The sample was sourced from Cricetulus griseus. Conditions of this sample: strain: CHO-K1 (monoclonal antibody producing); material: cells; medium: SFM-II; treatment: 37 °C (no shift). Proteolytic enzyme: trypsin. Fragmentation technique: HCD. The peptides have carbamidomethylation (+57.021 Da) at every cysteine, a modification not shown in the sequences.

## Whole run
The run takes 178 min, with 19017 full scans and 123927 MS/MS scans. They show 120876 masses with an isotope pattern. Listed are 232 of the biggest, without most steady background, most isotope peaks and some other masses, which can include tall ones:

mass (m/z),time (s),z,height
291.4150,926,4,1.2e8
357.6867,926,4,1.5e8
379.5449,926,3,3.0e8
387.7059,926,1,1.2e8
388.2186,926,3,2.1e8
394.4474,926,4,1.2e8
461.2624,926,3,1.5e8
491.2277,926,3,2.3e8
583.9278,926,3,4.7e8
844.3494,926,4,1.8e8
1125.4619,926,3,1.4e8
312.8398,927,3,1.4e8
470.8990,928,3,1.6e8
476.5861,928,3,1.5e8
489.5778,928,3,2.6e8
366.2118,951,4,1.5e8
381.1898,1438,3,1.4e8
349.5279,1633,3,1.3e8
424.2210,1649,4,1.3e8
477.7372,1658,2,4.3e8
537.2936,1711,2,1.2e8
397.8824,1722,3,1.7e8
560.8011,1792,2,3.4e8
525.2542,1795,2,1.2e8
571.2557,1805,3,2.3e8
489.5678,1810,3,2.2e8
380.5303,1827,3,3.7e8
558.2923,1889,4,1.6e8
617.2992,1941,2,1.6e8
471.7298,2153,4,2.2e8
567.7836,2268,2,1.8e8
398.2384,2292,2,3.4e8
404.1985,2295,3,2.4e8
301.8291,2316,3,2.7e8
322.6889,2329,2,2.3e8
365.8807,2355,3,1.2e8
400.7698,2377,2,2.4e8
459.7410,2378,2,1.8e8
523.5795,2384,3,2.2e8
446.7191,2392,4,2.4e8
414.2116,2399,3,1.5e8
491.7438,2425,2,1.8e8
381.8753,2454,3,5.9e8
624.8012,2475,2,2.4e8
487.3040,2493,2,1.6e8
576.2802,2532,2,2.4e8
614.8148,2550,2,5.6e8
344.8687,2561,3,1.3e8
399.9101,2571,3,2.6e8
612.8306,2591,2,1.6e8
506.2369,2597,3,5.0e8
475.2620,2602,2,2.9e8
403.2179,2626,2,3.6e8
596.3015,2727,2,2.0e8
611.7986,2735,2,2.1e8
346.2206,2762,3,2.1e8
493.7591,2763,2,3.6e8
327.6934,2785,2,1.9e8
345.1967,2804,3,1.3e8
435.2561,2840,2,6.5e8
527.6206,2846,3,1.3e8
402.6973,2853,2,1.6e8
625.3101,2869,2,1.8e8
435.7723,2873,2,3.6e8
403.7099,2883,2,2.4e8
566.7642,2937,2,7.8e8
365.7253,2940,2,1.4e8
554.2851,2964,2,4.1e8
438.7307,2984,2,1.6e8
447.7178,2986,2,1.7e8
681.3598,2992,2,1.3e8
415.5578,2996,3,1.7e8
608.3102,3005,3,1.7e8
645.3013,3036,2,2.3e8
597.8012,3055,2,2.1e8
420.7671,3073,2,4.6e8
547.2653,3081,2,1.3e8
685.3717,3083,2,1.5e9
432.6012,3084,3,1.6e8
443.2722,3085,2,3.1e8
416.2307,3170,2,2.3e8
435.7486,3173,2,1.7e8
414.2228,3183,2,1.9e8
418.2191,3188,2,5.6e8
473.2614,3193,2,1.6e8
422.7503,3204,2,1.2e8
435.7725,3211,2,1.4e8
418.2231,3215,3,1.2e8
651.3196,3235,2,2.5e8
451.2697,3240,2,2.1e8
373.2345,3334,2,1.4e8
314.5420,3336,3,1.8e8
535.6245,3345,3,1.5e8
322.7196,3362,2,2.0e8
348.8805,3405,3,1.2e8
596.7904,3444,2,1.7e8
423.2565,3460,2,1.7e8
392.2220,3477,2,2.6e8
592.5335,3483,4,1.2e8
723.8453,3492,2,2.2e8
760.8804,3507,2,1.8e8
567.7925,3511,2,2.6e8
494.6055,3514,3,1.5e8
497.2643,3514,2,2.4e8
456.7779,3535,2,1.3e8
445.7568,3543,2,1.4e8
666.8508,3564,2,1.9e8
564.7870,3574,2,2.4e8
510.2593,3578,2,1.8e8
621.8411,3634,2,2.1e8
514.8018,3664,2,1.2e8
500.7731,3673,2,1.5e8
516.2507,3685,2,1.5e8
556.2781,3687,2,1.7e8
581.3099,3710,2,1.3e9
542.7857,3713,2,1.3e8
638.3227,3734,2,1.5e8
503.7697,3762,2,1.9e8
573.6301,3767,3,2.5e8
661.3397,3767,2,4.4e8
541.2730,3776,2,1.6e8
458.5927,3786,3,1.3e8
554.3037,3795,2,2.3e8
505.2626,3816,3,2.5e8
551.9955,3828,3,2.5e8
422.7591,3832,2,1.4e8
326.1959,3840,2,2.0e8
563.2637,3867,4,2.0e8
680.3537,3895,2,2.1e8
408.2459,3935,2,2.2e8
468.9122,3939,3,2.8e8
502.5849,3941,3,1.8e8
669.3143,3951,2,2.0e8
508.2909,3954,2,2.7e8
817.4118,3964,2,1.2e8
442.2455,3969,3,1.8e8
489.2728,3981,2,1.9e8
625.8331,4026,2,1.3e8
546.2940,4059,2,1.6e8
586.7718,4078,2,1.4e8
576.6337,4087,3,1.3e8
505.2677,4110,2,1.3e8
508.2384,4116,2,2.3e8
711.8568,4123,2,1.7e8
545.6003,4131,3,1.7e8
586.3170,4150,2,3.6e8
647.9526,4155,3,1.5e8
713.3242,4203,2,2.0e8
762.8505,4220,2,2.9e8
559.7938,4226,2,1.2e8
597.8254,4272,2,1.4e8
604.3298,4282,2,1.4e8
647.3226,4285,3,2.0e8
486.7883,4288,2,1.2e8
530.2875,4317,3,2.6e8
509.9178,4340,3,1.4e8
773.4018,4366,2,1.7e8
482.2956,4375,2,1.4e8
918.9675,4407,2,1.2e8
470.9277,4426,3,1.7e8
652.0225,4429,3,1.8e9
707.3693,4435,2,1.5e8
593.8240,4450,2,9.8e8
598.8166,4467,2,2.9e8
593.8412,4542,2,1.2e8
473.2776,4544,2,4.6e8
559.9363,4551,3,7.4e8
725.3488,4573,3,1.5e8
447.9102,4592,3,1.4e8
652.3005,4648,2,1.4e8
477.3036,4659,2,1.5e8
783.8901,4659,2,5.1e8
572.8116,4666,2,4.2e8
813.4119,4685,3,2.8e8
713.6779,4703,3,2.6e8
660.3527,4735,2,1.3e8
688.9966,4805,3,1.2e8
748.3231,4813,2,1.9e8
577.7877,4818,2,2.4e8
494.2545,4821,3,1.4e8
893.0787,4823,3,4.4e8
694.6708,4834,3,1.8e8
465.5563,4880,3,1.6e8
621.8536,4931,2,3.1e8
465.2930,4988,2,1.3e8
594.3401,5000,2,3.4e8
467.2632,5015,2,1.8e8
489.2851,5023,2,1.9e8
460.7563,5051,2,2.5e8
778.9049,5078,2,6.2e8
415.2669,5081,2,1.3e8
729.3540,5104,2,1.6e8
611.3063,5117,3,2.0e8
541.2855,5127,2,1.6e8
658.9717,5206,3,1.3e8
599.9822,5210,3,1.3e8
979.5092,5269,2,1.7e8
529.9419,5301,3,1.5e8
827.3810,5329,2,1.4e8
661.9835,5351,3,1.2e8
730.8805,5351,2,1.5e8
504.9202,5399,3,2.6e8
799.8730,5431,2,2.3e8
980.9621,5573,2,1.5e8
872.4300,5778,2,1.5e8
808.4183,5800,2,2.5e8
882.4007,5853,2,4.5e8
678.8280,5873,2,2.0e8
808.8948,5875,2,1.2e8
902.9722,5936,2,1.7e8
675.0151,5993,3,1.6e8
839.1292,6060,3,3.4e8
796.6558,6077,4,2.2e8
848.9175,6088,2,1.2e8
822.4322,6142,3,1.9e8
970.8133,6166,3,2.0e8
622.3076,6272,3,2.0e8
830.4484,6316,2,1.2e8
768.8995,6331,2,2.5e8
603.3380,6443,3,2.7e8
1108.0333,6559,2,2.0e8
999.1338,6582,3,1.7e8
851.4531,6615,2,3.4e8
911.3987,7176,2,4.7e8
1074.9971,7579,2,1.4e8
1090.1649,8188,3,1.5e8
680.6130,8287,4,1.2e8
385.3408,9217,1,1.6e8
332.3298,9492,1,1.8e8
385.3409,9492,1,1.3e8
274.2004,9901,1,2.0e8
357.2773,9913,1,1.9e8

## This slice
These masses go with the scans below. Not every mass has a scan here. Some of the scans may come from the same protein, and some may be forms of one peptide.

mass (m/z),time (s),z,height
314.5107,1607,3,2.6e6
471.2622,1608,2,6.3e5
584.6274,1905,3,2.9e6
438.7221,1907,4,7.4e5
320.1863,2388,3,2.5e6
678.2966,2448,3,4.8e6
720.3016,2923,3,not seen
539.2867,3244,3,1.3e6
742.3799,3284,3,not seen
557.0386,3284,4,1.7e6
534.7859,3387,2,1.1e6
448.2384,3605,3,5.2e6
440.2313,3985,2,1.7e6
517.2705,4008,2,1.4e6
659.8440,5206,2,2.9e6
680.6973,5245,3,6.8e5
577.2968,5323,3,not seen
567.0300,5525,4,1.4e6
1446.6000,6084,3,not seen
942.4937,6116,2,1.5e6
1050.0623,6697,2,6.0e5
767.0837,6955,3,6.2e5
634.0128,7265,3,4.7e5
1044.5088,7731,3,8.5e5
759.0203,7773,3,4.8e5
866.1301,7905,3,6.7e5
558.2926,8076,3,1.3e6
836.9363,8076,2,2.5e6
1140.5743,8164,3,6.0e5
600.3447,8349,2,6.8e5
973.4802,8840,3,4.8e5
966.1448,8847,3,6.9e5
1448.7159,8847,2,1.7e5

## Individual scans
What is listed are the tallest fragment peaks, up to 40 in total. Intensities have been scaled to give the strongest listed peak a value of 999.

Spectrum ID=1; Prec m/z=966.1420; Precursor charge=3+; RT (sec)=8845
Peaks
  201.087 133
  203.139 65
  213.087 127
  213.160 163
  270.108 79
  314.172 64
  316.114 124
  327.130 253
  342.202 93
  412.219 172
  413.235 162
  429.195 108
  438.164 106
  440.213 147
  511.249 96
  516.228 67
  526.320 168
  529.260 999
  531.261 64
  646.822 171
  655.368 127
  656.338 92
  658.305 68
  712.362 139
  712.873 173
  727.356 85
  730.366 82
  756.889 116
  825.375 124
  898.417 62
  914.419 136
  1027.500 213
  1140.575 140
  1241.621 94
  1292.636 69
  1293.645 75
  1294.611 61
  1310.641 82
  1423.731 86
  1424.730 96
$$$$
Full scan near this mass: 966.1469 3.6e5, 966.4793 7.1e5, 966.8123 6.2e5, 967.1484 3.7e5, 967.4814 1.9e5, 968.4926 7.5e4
Ranking:
1. LVEALEENELTSLAEDLLGQAEPDGGLA (90%)
From: Tumor necrosis factor receptor type 1-associated DEATH domain protein (Tradd, A0A061I729)
Peak labels:
internal EA 201.087
y2 203.139
internal PD 213.087
b2 213.160
internal PDG 270.108
internal EAL 314.172
internal AED 316.114
internal PDGG 327.130
b3 342.202
b4 413.235
internal LAED 429.195
internal PDGGL 440.213
y6-H2O 511.249
b5 526.320
y6 529.260
b6 655.368
y7 658.305
y10 914.419
b9 1027.500
b10 1140.575
b11 1241.621
b12-H2O 1310.641
b13-H2O 1423.731
b13-NH3 1424.730

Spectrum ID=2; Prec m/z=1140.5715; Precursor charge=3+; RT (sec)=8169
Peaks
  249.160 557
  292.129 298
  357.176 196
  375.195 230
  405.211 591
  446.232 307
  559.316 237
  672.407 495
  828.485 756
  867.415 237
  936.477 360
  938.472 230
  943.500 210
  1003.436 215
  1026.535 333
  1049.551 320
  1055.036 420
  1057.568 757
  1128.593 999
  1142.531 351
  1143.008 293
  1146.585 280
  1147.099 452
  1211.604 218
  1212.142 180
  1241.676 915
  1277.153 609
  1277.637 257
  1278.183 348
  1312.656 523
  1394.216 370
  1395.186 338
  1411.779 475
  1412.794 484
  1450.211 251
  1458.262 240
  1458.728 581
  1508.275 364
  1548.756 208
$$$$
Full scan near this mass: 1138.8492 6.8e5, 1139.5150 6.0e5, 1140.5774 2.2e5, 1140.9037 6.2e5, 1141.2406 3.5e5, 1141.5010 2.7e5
Ranking: unidentified

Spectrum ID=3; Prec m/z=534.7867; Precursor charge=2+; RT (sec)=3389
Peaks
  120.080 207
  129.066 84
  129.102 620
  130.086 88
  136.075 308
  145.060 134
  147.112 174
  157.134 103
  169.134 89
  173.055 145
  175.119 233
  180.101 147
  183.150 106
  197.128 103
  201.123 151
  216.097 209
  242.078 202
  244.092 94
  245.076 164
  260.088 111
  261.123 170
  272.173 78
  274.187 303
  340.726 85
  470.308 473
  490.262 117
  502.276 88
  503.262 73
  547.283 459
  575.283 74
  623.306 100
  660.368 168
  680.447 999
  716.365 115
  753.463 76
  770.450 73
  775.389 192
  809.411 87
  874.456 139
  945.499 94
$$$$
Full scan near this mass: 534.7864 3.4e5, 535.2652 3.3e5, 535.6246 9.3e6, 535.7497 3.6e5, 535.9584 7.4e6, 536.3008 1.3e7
Ranking:
1. GSDEPLPVVR (99%)
From: RNA helicase (Ddx28, G3HKW3)
Peak labels:
b2 145.060
y1 175.119
b3-H2O 242.078
b3 260.088
y2 274.187
y6^2 340.726
y4 470.308
y6 680.447
Probably co-isolated: TKPYIQVDIGGGQTK, 3+, precursor 535.62. Ions: y1 147.112, y5 490.262, y6 547.283, y7 660.368, y8 775.389, b8 945.499

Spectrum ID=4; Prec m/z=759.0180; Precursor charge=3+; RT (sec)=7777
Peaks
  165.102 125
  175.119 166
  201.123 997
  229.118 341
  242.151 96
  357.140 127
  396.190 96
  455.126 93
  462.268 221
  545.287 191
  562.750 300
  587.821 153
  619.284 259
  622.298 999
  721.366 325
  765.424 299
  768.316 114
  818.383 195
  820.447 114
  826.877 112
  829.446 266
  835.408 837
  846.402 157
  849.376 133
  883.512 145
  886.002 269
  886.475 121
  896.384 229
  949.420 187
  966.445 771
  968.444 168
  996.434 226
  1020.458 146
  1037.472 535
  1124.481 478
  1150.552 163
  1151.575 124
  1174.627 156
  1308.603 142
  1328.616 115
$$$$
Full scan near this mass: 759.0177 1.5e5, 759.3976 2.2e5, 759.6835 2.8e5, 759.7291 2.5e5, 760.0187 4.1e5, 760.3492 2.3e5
Ranking:
1. DLDDDKFFQLAMNVCSSLR with an M+1 precursor (99%)
From: Small ribosomal subunit protein mS39 (Ptcd3, A0A8C2LV87)
Peak labels:
y1 175.119
a2 201.123
b2 229.118
internal QL 242.151
y4 462.268
b9^2 562.750
b10^2 619.284
y5 622.298
y6 721.366
y7-NH3 818.383
b14^2 826.877
y7 835.408
b7 849.376
y8-NH3 949.420
y8 966.445
b8 996.434
y9-NH3 1020.458
y9 1037.472
b9 1124.481
y10 1150.552
b11 1308.603

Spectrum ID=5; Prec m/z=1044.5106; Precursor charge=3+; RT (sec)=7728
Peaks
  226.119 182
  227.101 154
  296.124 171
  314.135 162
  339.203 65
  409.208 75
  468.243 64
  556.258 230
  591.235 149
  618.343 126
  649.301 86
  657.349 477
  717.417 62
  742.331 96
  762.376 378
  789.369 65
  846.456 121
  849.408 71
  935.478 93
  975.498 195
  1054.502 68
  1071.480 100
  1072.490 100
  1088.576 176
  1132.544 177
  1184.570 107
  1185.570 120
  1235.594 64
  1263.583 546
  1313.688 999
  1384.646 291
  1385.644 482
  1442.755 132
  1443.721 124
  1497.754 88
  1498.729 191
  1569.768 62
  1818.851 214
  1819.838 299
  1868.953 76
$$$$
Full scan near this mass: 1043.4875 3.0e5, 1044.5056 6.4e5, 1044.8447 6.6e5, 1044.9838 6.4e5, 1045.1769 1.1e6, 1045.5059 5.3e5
Ranking:
1. DVAEPHIPCLMPESLEPQIEEVSEAALK (90%)
From: Small ribosomal subunit protein mS39 (Ptcd3, A0A8C2LV87)
Peak labels:
internal PQ 226.119
internal EP 227.101
internal PES-H2O 296.124
internal PES 314.135
internal PQI 339.203
internal LEPQ 468.243
internal PESLE 556.258
y6 618.343
b6 649.301
y12^2 657.349
y7 717.417
b7 762.376
y8 846.456
y9 975.498
y10 1088.576
b10 1132.544
y21^2 1185.570
a11 1235.594
b11 1263.583
y12 1313.688
y13 1442.755
b16 1818.851
y17 1868.953

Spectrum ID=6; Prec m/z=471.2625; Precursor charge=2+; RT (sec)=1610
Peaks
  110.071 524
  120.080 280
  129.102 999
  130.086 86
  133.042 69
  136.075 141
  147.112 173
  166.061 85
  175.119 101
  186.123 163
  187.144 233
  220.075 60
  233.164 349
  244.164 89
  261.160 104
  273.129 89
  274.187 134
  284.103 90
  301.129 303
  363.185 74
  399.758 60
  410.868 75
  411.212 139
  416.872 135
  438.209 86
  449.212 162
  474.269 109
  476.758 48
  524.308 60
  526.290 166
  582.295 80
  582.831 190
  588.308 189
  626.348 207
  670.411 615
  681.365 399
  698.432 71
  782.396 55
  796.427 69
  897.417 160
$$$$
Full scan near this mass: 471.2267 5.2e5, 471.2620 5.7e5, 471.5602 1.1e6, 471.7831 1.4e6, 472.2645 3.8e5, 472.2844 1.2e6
Ranking:
1. FIVNSHPK (99%)
From: Small ribosomal subunit protein mS39 (Ptcd3, A0A8C2LV87)
Peak labels:
imm(H) 110.071
imm(F) 120.080
y1-H2O 129.102
y1-NH3 130.086
y1 147.112
a2 233.164
y2 244.164
b2 261.160
internal VNSH 438.209
b4 474.269
y5 582.295
y6 681.365

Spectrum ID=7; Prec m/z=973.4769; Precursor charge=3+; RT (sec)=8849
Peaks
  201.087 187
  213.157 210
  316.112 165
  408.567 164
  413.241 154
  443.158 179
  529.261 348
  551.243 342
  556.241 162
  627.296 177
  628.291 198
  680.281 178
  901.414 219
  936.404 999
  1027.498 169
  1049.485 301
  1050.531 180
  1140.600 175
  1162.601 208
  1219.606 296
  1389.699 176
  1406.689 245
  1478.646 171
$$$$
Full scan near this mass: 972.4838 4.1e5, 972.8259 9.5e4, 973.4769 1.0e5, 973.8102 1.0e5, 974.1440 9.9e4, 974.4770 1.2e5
Ranking:
1. LVEALEENELTSLAEDLLGQAEPDGGLA and a sodium ion in place of a proton (+21.982 Da), position not fixed by the fragments (40%)
2. none of these (60%)
From: Tumor necrosis factor receptor type 1-associated DEATH domain protein (Tradd, A0A061I729), if the peptide is right
Peak labels:
internal EA 201.087
b2 213.157
internal AED 316.112
b4 413.241
y6 529.261
y7 680.281
y10 936.404
b9 1027.498
y11 1049.485
b10 1140.600

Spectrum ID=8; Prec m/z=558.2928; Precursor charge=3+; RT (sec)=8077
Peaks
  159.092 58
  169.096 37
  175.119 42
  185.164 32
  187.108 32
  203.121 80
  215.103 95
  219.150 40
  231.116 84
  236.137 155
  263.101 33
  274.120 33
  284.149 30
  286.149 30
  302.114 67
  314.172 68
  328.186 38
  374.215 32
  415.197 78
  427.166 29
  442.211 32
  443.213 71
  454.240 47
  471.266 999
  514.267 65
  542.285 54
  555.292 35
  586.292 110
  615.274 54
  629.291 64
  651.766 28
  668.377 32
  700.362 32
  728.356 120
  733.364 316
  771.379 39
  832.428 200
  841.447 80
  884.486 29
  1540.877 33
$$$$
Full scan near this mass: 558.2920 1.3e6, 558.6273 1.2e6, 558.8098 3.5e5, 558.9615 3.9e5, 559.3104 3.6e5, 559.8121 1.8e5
Ranking:
1. VDVIDWLVFDPAQR (99%)
From: Nuclear pore complex protein (Nup107, G3GY25)
Peak labels:
imm(W) 159.092
internal PA 169.096
y1 175.119
a2 187.108
b2 215.103
y4^2 236.137
internal FD 263.101
internal DW-CO 274.120
y2-NH3 286.149
internal DW 302.114
b3 314.172
internal DVI 328.186
y3 374.215
internal IDW 415.197
internal DVID 443.213
y4-NH3 454.240
y4 471.266
internal VIDW 514.267
b5 542.285
y5 586.292
a6 700.362
b6 728.356
y6 733.364
y7 832.428
b7 841.447

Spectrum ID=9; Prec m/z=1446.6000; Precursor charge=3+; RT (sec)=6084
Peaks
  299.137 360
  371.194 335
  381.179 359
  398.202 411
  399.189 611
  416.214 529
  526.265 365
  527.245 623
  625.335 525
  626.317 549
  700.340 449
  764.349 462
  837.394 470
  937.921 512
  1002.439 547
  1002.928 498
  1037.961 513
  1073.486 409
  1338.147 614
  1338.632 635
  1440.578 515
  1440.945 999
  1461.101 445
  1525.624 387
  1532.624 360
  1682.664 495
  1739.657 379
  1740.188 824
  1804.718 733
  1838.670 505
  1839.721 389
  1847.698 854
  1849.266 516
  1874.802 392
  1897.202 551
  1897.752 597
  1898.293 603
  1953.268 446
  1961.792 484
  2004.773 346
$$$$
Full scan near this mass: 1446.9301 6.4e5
Ranking: not identified

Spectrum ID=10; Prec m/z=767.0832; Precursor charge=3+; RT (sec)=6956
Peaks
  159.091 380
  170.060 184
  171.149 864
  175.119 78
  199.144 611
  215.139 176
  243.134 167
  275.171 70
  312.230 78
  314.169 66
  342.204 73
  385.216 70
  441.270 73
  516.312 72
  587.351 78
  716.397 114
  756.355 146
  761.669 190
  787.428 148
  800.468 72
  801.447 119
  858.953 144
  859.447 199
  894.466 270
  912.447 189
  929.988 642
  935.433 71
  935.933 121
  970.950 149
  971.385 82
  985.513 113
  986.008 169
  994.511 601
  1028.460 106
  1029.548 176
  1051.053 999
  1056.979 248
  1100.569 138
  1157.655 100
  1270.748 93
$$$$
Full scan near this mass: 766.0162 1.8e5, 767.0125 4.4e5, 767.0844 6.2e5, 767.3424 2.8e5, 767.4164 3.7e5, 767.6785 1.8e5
Ranking:
1. VVLEAADETTLKELAEALQQK (99%)
From: peptidyl-tRNA hydrolase (Ptrhd1, G3GXN8)
Peak labels:
a2 171.149
b2 199.144
internal TL 215.139
internal LE 243.134
y2 275.171
b3 312.230
internal LEA 314.169
internal VLE 342.204
y7-H2O^2 385.216
b4 441.270
y4 516.312
y5 587.351
y6 716.397
y7 787.428
y14^2 801.447
y15^2 858.953
y16^2 894.466
y17^2 929.988
y18-H2O^2 985.513
y18-NH3^2 986.008
y18^2 994.511
y9 1029.548
y19^2 1051.053
y20^2 1100.569
y10 1157.655
y11 1270.748

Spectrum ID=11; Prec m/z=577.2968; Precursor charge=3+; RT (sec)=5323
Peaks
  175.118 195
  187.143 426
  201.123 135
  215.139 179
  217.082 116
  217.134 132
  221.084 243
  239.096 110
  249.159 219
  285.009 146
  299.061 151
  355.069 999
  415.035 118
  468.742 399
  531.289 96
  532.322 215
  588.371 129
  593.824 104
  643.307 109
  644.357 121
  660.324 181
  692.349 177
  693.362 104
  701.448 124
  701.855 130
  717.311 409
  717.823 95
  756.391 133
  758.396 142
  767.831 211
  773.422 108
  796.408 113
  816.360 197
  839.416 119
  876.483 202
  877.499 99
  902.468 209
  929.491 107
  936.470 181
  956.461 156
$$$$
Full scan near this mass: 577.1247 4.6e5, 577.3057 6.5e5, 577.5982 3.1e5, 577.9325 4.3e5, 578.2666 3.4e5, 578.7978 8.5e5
Ranking:
1. LRDEELAELENELR with an M+1 precursor (99%)
From: Tumor necrosis factor receptor type 1-associated DEATH domain protein (Tradd, A0A061I729)
Peak labels:
y1 175.118
y4 531.289
b5 643.307
y5 660.324
b6 756.391
y6 773.422
y7 902.468
b8 956.461

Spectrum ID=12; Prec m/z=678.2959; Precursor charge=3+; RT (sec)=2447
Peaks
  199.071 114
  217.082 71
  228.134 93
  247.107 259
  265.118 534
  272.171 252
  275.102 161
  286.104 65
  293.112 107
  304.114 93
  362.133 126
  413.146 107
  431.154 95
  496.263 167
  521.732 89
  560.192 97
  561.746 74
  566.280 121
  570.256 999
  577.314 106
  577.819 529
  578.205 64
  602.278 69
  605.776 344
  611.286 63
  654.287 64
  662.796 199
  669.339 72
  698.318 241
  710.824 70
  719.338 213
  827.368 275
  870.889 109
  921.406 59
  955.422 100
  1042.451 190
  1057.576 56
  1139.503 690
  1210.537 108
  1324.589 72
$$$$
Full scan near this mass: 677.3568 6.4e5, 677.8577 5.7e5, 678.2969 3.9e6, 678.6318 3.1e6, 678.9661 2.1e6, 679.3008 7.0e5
Ranking:
1. EYSSELNAPSQESDSHPR (99%)
From: RNA-binding protein 25 (I79_012288, G3HNF0)
Peak labels:
internal SE-H2O 199.071
internal SE 217.082
internal LN 228.134
a2 265.118
y2 272.171
b2-H2O 275.102
internal SSE-H2O 286.104
b2 293.112
internal SSE 304.114
b3-H2O 362.133
y4 496.263
y9^2 521.732
y10-NH3^2 561.746
y10^2 570.256
b5-H2O 578.205
y11^2 605.776
y5 611.286
y12-NH3^2 654.287
y12^2 662.796
y6 698.318
y13-NH3^2 710.824
y13^2 719.338
y7 827.368
y16^2 870.889
y8 955.422
y9 1042.451
y10 1139.503
y11 1210.537
y12 1324.589

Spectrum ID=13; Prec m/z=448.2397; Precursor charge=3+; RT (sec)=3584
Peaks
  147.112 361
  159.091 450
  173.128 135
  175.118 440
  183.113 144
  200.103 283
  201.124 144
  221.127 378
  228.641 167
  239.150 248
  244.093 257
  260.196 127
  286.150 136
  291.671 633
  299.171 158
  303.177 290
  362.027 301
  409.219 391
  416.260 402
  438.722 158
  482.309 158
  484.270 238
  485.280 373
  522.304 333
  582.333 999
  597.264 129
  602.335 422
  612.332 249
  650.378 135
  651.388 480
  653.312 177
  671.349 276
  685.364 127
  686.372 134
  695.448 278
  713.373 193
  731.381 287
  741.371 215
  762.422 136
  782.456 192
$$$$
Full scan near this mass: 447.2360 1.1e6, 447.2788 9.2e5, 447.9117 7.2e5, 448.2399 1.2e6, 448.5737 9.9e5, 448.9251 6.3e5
Ranking:
1. VRPMQEWLQR (99%)
From: Acylphosphatase (A0A8C2QMP2)
Peak labels:
imm(W) 159.091
y1 175.118
b2-NH3 239.150
y2-NH3 286.150
y2 303.177
y3 416.260
b4 484.270
y4 602.335
b5 612.332
y5-H2O 713.373
y5 731.381
b6 741.371

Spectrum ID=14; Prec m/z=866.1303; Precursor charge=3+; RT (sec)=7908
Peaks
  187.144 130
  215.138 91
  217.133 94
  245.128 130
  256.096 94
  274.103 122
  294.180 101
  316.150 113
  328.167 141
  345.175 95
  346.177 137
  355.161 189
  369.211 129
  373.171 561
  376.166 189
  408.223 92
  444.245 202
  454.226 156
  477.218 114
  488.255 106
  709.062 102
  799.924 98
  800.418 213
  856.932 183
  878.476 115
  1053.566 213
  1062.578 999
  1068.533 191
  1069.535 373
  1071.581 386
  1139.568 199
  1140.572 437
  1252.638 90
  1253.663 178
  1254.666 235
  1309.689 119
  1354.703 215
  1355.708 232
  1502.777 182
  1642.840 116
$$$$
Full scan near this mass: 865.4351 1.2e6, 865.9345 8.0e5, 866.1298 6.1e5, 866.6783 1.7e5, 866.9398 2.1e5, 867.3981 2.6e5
Ranking:
1. VGSEVPGTIISFVTHPWDVSLVQK with an M+1 precursor (90%)
From: RNA helicase (Ddx28, G3HKW3)
Peak labels:
internal GSE 274.103
internal SEV 316.150
a4 345.175
b4-H2O 355.161
internal PGTI 369.211
b4 373.171
b5-H2O 454.226
y15^2 878.476
y9-H2O 1053.566
y19^2 1062.578
y9 1071.581
y11 1309.689

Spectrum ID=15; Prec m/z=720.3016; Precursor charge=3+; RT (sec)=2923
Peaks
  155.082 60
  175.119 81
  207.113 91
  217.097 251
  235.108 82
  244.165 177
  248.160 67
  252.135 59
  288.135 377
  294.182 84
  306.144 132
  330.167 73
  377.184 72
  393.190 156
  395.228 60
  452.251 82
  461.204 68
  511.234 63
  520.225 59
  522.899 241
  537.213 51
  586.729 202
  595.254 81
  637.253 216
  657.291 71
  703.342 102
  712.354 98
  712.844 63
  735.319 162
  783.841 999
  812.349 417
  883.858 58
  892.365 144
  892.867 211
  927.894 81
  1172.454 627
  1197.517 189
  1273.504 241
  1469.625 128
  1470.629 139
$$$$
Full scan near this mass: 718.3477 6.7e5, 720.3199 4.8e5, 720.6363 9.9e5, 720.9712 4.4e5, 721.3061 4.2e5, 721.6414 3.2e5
Ranking: unknown

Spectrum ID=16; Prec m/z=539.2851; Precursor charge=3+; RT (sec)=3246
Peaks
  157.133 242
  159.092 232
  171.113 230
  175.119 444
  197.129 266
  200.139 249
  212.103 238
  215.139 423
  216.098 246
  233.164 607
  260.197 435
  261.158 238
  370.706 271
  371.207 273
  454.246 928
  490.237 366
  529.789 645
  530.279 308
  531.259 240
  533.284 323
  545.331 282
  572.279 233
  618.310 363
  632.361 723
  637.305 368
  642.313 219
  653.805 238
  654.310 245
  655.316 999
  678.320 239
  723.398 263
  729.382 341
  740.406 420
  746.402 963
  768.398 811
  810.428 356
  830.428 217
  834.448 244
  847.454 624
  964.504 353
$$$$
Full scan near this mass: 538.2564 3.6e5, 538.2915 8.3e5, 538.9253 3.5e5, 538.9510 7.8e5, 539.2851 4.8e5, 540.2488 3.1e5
Ranking:
1. AADRGPSLTNSADVLK with an M+1 precursor (90%)
From: DNA-directed RNA polymerase III subunit RPC7 (Polr3g, G3HL71)
Peak labels:
internal LT-H2O 197.129
internal LT 215.139
internal TN 216.098
y2 260.197
y5 545.331
y6 632.361
b7-H2O 637.305
b7 655.316
y7-NH3 729.382
a8 740.406
y7 746.402
b8 768.398
y8-NH3 830.428
y8 847.454

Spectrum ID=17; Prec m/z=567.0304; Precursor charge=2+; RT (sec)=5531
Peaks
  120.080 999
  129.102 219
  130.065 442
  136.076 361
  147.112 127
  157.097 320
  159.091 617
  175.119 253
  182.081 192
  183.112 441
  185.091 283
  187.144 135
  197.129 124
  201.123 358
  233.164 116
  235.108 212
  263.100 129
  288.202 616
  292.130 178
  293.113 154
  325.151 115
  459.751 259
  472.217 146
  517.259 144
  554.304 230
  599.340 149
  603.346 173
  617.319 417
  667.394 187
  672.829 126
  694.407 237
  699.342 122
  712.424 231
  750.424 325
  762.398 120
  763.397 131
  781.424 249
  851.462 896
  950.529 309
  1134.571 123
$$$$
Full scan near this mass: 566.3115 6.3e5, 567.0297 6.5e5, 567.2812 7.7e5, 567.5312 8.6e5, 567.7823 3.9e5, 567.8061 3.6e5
Ranking: no reliable match

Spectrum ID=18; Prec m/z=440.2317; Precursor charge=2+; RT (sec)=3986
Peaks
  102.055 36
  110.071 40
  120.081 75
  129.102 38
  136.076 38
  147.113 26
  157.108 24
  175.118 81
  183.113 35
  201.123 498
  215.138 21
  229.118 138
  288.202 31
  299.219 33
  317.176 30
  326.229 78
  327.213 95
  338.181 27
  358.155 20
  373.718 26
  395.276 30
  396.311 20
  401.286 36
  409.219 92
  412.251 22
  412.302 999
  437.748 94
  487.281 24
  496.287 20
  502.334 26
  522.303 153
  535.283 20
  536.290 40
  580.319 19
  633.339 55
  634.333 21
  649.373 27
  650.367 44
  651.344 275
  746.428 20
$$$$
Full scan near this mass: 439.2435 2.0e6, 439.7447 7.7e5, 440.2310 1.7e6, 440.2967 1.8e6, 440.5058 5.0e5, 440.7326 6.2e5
Ranking:
1. DLELAYR (95%)
From: Small ribosomal subunit protein mS39 (Ptcd3, A0A8C2LV87)
Peak labels:
imm(E) 102.055
imm(Y) 136.076
y1-H2O 157.108
y1 175.118
a2 201.123
b2 229.118
y2 338.181
b3 358.155
y3 409.219
y4 522.303
y5-H2O 633.339
y5 651.344

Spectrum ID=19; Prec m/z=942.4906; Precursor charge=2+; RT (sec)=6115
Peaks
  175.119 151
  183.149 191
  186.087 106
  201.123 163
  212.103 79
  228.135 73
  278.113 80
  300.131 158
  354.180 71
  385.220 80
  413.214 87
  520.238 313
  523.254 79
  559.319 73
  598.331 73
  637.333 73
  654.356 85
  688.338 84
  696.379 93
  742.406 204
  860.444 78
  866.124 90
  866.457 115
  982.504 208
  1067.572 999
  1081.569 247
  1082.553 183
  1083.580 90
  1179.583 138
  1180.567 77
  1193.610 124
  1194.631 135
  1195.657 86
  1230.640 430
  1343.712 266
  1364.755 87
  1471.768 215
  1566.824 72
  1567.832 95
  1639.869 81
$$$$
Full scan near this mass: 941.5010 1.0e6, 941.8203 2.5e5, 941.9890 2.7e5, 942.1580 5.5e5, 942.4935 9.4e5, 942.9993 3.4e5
Ranking:
1. GQNIQLYPEVPEVLER (99%)
From: Magnesium-dependent phosphatase 1 (LOC100758361, A0A8C2MFV5)
Peak labels:
y1 175.119
b2 186.087
internal NI 228.135
b3 300.131
a4 385.220
b4 413.214
b5-H2O 523.254
b6-NH3 637.333
b6 654.356
y6 742.406
y9 1067.572
y10 1230.640
y11 1343.712
y12 1471.768
y13-H2O 1566.824
y13-NH3 1567.832

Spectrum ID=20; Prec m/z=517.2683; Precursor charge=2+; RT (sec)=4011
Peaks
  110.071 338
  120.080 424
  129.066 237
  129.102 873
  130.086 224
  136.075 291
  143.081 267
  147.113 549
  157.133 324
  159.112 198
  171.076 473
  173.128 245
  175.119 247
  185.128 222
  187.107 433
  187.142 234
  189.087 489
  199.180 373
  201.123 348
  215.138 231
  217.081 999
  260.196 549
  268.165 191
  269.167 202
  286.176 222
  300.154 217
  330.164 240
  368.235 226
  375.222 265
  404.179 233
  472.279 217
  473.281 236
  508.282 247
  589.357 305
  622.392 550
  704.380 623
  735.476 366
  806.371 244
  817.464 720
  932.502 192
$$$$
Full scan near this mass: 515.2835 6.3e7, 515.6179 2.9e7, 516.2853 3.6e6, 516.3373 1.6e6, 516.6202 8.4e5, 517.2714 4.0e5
Ranking:
1. TDLDTIDIK (90%)
From: Chromosome alignment-maintaining phosphoprotein 1 (Champ1, A0A9J7EZD3)
Peak labels:
y1-H2O 129.102
y1-NH3 130.086
y1 147.113
a2 189.087
b2 217.081
y2 260.196
y5-H2O^2 286.176
b3 330.164
y3 375.222
y5 589.357
y6 704.380
y7 817.464

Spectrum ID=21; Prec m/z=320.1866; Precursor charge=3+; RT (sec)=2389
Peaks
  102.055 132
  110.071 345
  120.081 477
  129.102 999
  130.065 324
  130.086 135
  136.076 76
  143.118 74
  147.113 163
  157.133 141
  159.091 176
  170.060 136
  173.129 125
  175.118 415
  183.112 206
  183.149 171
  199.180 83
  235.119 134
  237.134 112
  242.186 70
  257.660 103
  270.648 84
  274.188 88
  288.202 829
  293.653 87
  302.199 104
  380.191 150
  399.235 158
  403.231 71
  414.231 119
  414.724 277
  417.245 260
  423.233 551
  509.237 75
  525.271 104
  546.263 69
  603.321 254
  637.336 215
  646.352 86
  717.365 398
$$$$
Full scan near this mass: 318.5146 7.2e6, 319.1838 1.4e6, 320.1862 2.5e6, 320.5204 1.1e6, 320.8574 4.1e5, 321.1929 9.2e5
Ranking:
1. LKNWEIR (99%)
From: RNA-binding protein 25 (I79_012288, G3HNF0)
Peak labels:
imm(E) 102.055
imm(W) 159.091
y1 175.118
b2 242.186
y2 288.202
y4-NH3^2 293.653
y3-H2O 399.235
y6-H2O^2 414.231
y6-NH3^2 414.724
y3 417.245
y6^2 423.233
y4 603.321
y5 717.365

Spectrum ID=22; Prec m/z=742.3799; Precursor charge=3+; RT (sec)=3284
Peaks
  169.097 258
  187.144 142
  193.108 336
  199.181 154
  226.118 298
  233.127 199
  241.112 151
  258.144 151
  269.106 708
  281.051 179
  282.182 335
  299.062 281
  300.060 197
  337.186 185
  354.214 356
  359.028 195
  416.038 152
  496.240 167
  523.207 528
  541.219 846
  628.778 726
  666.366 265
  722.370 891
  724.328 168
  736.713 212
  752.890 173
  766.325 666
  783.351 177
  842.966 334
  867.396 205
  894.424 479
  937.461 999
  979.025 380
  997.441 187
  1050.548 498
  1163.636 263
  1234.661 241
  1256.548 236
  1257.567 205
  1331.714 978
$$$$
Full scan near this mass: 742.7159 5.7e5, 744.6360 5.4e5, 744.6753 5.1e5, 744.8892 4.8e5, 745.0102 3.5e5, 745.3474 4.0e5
Ranking:
1. HMNSAPQKPALISQPTFTEK (90%)
From: Nuclear pore complex protein (Nup107, G3GY25)
Peak labels:
internal AP 169.097
internal PQ 226.118
a2 241.112
y2-H2O 258.144
b2 269.106
internal PAL 282.182
internal PQK 354.214
b9^2 496.240
b5-H2O 523.207
b5 541.219
y12^2 666.366
y6 722.370
prec-NH3^3 736.713
b7 766.325
y15^2 842.966
b8 894.424
y8 937.461
y18^2 979.025
y9 1050.548
y10 1163.636
y11 1234.661
y12 1331.714

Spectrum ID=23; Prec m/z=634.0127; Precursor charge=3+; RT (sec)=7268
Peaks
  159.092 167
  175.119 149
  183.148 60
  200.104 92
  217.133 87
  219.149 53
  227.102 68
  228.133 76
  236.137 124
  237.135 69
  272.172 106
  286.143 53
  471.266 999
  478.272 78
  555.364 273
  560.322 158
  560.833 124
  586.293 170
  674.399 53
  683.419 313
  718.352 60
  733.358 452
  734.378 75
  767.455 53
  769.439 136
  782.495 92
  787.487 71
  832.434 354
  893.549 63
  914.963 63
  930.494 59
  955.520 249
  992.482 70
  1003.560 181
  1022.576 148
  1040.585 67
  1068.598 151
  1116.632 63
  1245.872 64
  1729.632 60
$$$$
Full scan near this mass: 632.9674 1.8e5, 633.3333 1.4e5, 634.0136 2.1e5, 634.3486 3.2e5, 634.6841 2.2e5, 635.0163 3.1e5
Compared with scan 8, this peptide measures about 227.16 Da heavier. Recurring here: scan 8's y1, y4, y4^2, y5, y6 and y7. Moved by the same mass: that scan's b5 to 769.439 (b7 here), b6 to 955.520 (b8 here), b7 to 1068.598 (b9 here).
Ranking:
1. VKVDVIDWLVFDPAQR (90%)
From: Nuclear pore complex protein (Nup107, G3GY25)
Peak labels:
imm(W) 159.092
y1 175.119
internal AQ 200.104
y4^2 236.137
y4 471.266
b8^2 478.272
y5 586.293
y6 733.358
b7 769.439
y7 832.434
b8 955.520
b9 1068.598

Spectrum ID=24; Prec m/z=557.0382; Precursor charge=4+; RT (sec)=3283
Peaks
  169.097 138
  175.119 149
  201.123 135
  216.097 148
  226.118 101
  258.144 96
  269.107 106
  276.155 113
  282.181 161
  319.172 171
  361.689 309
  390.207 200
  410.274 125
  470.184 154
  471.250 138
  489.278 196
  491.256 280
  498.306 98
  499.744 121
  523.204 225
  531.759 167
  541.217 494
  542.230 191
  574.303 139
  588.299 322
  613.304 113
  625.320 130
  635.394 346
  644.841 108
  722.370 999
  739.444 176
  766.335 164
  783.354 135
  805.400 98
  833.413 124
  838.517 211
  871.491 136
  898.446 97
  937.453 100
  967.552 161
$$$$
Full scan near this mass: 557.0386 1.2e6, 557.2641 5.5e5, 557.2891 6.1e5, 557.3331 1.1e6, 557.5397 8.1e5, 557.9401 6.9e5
Same neutral mass as scan 22, in a different charge state and at about the same time. Shared peaks include scan 22's b2, b5, b7, y6 and y8.
Ranking:
1. HMNSAPQKPALISQPTFTEK (99%)
From: Nuclear pore complex protein (Nup107, G3GY25)
Peak labels:
internal AP 169.097
internal IS 201.123
internal SQ 216.097
internal PQ 226.118
y2-H2O 258.144
b2 269.107
y2 276.155
internal PAL 282.181
y6^2 361.689
internal KPAL 410.274
b4 470.184
b5-H2O 523.204
b10^2 531.759
b5 541.217
b11^2 588.299
y5 625.320
b12^2 644.841
y6 722.370
b7 766.335
y7-NH3 833.413
y8 937.453

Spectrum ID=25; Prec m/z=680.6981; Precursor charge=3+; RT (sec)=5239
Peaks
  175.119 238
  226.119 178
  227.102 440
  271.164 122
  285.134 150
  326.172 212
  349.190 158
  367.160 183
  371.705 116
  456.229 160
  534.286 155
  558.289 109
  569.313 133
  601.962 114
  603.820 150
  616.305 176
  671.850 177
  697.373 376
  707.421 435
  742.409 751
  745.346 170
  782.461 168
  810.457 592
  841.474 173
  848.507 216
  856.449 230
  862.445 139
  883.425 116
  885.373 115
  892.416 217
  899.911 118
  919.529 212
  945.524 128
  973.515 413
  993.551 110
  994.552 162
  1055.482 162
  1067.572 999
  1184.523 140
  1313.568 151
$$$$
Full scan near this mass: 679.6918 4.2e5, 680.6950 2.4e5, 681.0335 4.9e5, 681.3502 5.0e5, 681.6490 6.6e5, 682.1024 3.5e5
Against scan 19, this peptide measures about 156.11 Da heavier. Recurring here: scan 19's y1, y6 and y9. Moved by the same mass: scan 19's b3 to 456.229 (b4 here), b4 to 569.313 (b5 here), b6 to 810.457 (b7 here).
Ranking:
1. RGQNIQLYPEVPEVLER (99%)
From: Magnesium-dependent phosphatase 1 (LOC100758361, A0A8C2MFV5)
Peak labels:
y1 175.119
internal PE 227.102
internal PEV 326.172
b6^2 349.190
y6^2 371.705
b4 456.229
y9^2 534.286
b5 569.313
b6 697.373
y6 742.409
a7 782.461
b7 810.457
y7 841.474
a8 945.524
b8 973.515
y9 1067.572

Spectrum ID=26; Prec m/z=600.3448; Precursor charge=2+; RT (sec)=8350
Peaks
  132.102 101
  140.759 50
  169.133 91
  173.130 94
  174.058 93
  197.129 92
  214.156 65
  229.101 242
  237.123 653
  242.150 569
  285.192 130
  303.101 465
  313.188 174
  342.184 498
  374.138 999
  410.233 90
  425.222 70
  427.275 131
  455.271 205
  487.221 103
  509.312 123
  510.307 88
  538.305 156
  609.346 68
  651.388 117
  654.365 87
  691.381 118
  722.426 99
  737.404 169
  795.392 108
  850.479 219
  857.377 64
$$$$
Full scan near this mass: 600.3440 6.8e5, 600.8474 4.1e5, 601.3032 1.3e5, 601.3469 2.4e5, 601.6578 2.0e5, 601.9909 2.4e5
Ranking:
1. AGLAPVPMIIFA (99%)
From: Uroporphyrinogen decarboxylase (Urod, G3GYQ9)
Peak labels:
a3 214.156
y2 237.123
b3 242.150
a4 285.192
b4 313.188
internal PMI 342.184
b5 410.233
internal PVPM 425.222
internal PMII 455.271
b6 509.312
internal PVPMI 538.305
internal PVPMII 651.388
y6 691.381
b8 737.404
b9 850.479

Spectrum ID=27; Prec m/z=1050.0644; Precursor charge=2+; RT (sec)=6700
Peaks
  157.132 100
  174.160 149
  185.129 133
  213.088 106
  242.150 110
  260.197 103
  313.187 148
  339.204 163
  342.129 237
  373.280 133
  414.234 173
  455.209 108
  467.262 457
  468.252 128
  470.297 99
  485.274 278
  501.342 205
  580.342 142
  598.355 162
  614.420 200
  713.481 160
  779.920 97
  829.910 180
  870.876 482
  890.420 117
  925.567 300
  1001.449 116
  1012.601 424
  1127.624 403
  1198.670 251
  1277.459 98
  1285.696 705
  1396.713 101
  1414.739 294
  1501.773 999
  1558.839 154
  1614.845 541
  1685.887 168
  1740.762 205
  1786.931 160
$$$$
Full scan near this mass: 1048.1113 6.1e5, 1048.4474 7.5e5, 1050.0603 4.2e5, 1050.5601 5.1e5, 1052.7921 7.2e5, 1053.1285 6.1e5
Ranking:
1. ALQTALSESADSPDVLQILK (99%)
From: Tumor necrosis factor receptor type 1-associated DEATH domain protein (Tradd, A0A061I729)
Peak labels:
a2 157.132
b2 185.129
internal PD 213.088
internal LQ 242.150
y2 260.197
b3 313.187
y3 373.280
b4 414.234
b5-H2O 467.262
b5-NH3 468.252
b5 485.274
y4 501.342
b6-H2O 580.342
b6 598.355
y5 614.420
y6 713.481
y8 925.567
y9 1012.601
y10 1127.624
y11 1198.670
y12 1285.696
y13-H2O 1396.713
y13 1414.739
y14 1501.773
y15 1614.845
y16 1685.887
y17 1786.931

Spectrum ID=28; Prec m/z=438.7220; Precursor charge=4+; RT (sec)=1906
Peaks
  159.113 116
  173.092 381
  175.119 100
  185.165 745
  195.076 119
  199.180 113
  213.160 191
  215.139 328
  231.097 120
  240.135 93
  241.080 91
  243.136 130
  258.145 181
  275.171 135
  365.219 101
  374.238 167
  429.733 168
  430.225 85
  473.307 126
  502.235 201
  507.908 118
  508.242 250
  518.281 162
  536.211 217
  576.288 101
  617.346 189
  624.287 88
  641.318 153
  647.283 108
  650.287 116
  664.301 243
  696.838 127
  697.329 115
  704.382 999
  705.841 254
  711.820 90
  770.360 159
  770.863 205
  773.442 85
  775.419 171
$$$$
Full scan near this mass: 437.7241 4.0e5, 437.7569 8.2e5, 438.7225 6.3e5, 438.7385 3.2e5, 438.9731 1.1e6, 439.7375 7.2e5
Ranking:
1. VLEENQEHYHVVQK (99%)
From: Nuclear pore complex protein (Nup107, G3GY25)
Peak labels:
a2 185.165
b2 213.160
y2-NH3 258.145
y2 275.171
y3 374.238
y4 473.307
y10^2 641.318
y11-H2O^2 696.838
y11-NH3^2 697.329
y11^2 705.841
y12^2 770.360
y12^2+i 770.863

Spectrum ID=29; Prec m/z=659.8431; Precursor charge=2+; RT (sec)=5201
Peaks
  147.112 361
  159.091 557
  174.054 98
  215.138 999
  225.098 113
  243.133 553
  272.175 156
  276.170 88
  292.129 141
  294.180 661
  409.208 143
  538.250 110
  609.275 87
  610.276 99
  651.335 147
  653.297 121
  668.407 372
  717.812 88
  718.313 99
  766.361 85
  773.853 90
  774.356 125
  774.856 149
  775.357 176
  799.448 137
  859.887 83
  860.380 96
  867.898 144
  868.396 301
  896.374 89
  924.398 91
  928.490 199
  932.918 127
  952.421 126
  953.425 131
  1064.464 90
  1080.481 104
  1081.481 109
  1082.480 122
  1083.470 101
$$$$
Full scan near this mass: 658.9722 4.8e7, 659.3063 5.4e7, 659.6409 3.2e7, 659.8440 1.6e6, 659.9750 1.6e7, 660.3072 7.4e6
Ranking:
1. SGFVEMPSPVIR (90%)
From: Nuclear pore complex protein (Nup107, G3GY25)
Peak labels:
b3 292.129
prec-NH3^2 651.335
y6 668.407
y7 799.448
y8 928.490
Probably co-isolated: IEWLESHQDADIEDFK, 3+, precursor 658.97. Ions: y1 147.112, b2 243.133, y2 294.180, y3 409.208, y4 538.250, y6 766.361, y8 952.421, y9 1080.481

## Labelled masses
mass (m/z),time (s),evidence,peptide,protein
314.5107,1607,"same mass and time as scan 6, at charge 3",FIVNSHPK,Ptcd3
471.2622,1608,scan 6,FIVNSHPK,Ptcd3
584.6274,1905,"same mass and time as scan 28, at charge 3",VLEENQEHYHVVQK,Nup107
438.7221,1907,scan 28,VLEENQEHYHVVQK,Nup107
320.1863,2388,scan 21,LKNWEIR,RNA-binding protein 25 (G3HNF0)
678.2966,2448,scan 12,EYSSELNAPSQESDSHPR,RNA-binding protein 25 (G3HNF0)
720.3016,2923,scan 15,unassigned,-
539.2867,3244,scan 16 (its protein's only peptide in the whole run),AADRGPSLTNSADVLK with an M+1 precursor,Polr3g (rests on one peptide)
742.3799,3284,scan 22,HMNSAPQKPALISQPTFTEK,Nup107
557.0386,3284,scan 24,HMNSAPQKPALISQPTFTEK,Nup107
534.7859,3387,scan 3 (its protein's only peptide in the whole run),GSDEPLPVVR,Ddx28 (rests on one peptide)
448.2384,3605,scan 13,VRPMQEWLQR,Acylphosphatase (A0A8C2QMP2)
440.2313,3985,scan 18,DLELAYR,Ptcd3
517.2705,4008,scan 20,TDLDTIDIK,Champ1
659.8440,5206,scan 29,SGFVEMPSPVIR,Nup107
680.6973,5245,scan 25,RGQNIQLYPEVPEVLER,Magnesium-dependent phosphatase 1 (A0A8C2MFV5)
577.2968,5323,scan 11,LRDEELAELENELR with an M+1 precursor,Tradd
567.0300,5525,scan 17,unassigned,-
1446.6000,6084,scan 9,unassigned,-
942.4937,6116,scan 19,GQNIQLYPEVPEVLER,Magnesium-dependent phosphatase 1 (A0A8C2MFV5)
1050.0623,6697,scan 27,ALQTALSESADSPDVLQILK,Tradd
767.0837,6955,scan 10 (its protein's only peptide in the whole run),VVLEAADETTLKELAEALQQK,Ptrhd1 (rests on one peptide)
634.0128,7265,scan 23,VKVDVIDWLVFDPAQR,Nup107
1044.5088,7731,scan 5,DVAEPHIPCLMPESLEPQIEEVSEAALK,Ptcd3
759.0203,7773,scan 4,DLDDDKFFQLAMNVCSSLR with an M+1 precursor,Ptcd3
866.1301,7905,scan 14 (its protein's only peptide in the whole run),VGSEVPGTIISFVTHPWDVSLVQK with an M+1 precursor,Ddx28 (rests on one peptide)
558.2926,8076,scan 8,VDVIDWLVFDPAQR,Nup107
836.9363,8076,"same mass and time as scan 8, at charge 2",VDVIDWLVFDPAQR,Nup107
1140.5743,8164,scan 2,unassigned,-
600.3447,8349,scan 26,AGLAPVPMIIFA,Urod
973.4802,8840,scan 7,LVEALEENELTSLAEDLLGQAEPDGGLA with a sodium ion in place of a proton (+21.982 Da); the site is not settled (only a guess),"Tradd, if the peptide is right"
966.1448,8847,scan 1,LVEALEENELTSLAEDLLGQAEPDGGLA,Tradd
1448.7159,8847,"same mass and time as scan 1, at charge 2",LVEALEENELTSLAEDLLGQAEPDGGLA,Tradd

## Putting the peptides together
- Scans 1, 11 and 27: 3 peptides of Tumor necrosis factor receptor type 1-associated DEATH domain protein (Tradd, A0A061I729). These scans cover residues 44-63, 147-160 and 283-310 of its 310 residues. Scan 7 may belong here too.
- Scans 3 and 14: 2 peptides of RNA helicase (Ddx28, G3HKW3). These scans cover residues 28-37 and 489-512 of its 535 residues.
- Scans 4, 5, 6 and 18: 4 peptides of Small ribosomal subunit protein mS39 (Ptcd3, A0A8C2LV87). These scans cover residues 119-126, 131-158 and 407-432 of its 688 residues.
- Scans 8, 22, 23, 24, 28 and 29: 5 peptides of Nuclear pore complex protein (Nup107, G3GY25). These scans cover residues 4-15, 510-523, 676-691 and 772-791 of its 931 residues.
- Scans 12 and 21: 2 peptides of RNA-binding protein 25 (I79_012288, G3HNF0). These scans cover residues 298-315 and 538-544 of its 920 residues.
- Scans 19 and 25: 2 peptides of Magnesium-dependent phosphatase 1 (LOC100758361, A0A8C2MFV5). These scans cover residues 41-57 of its 164 residues.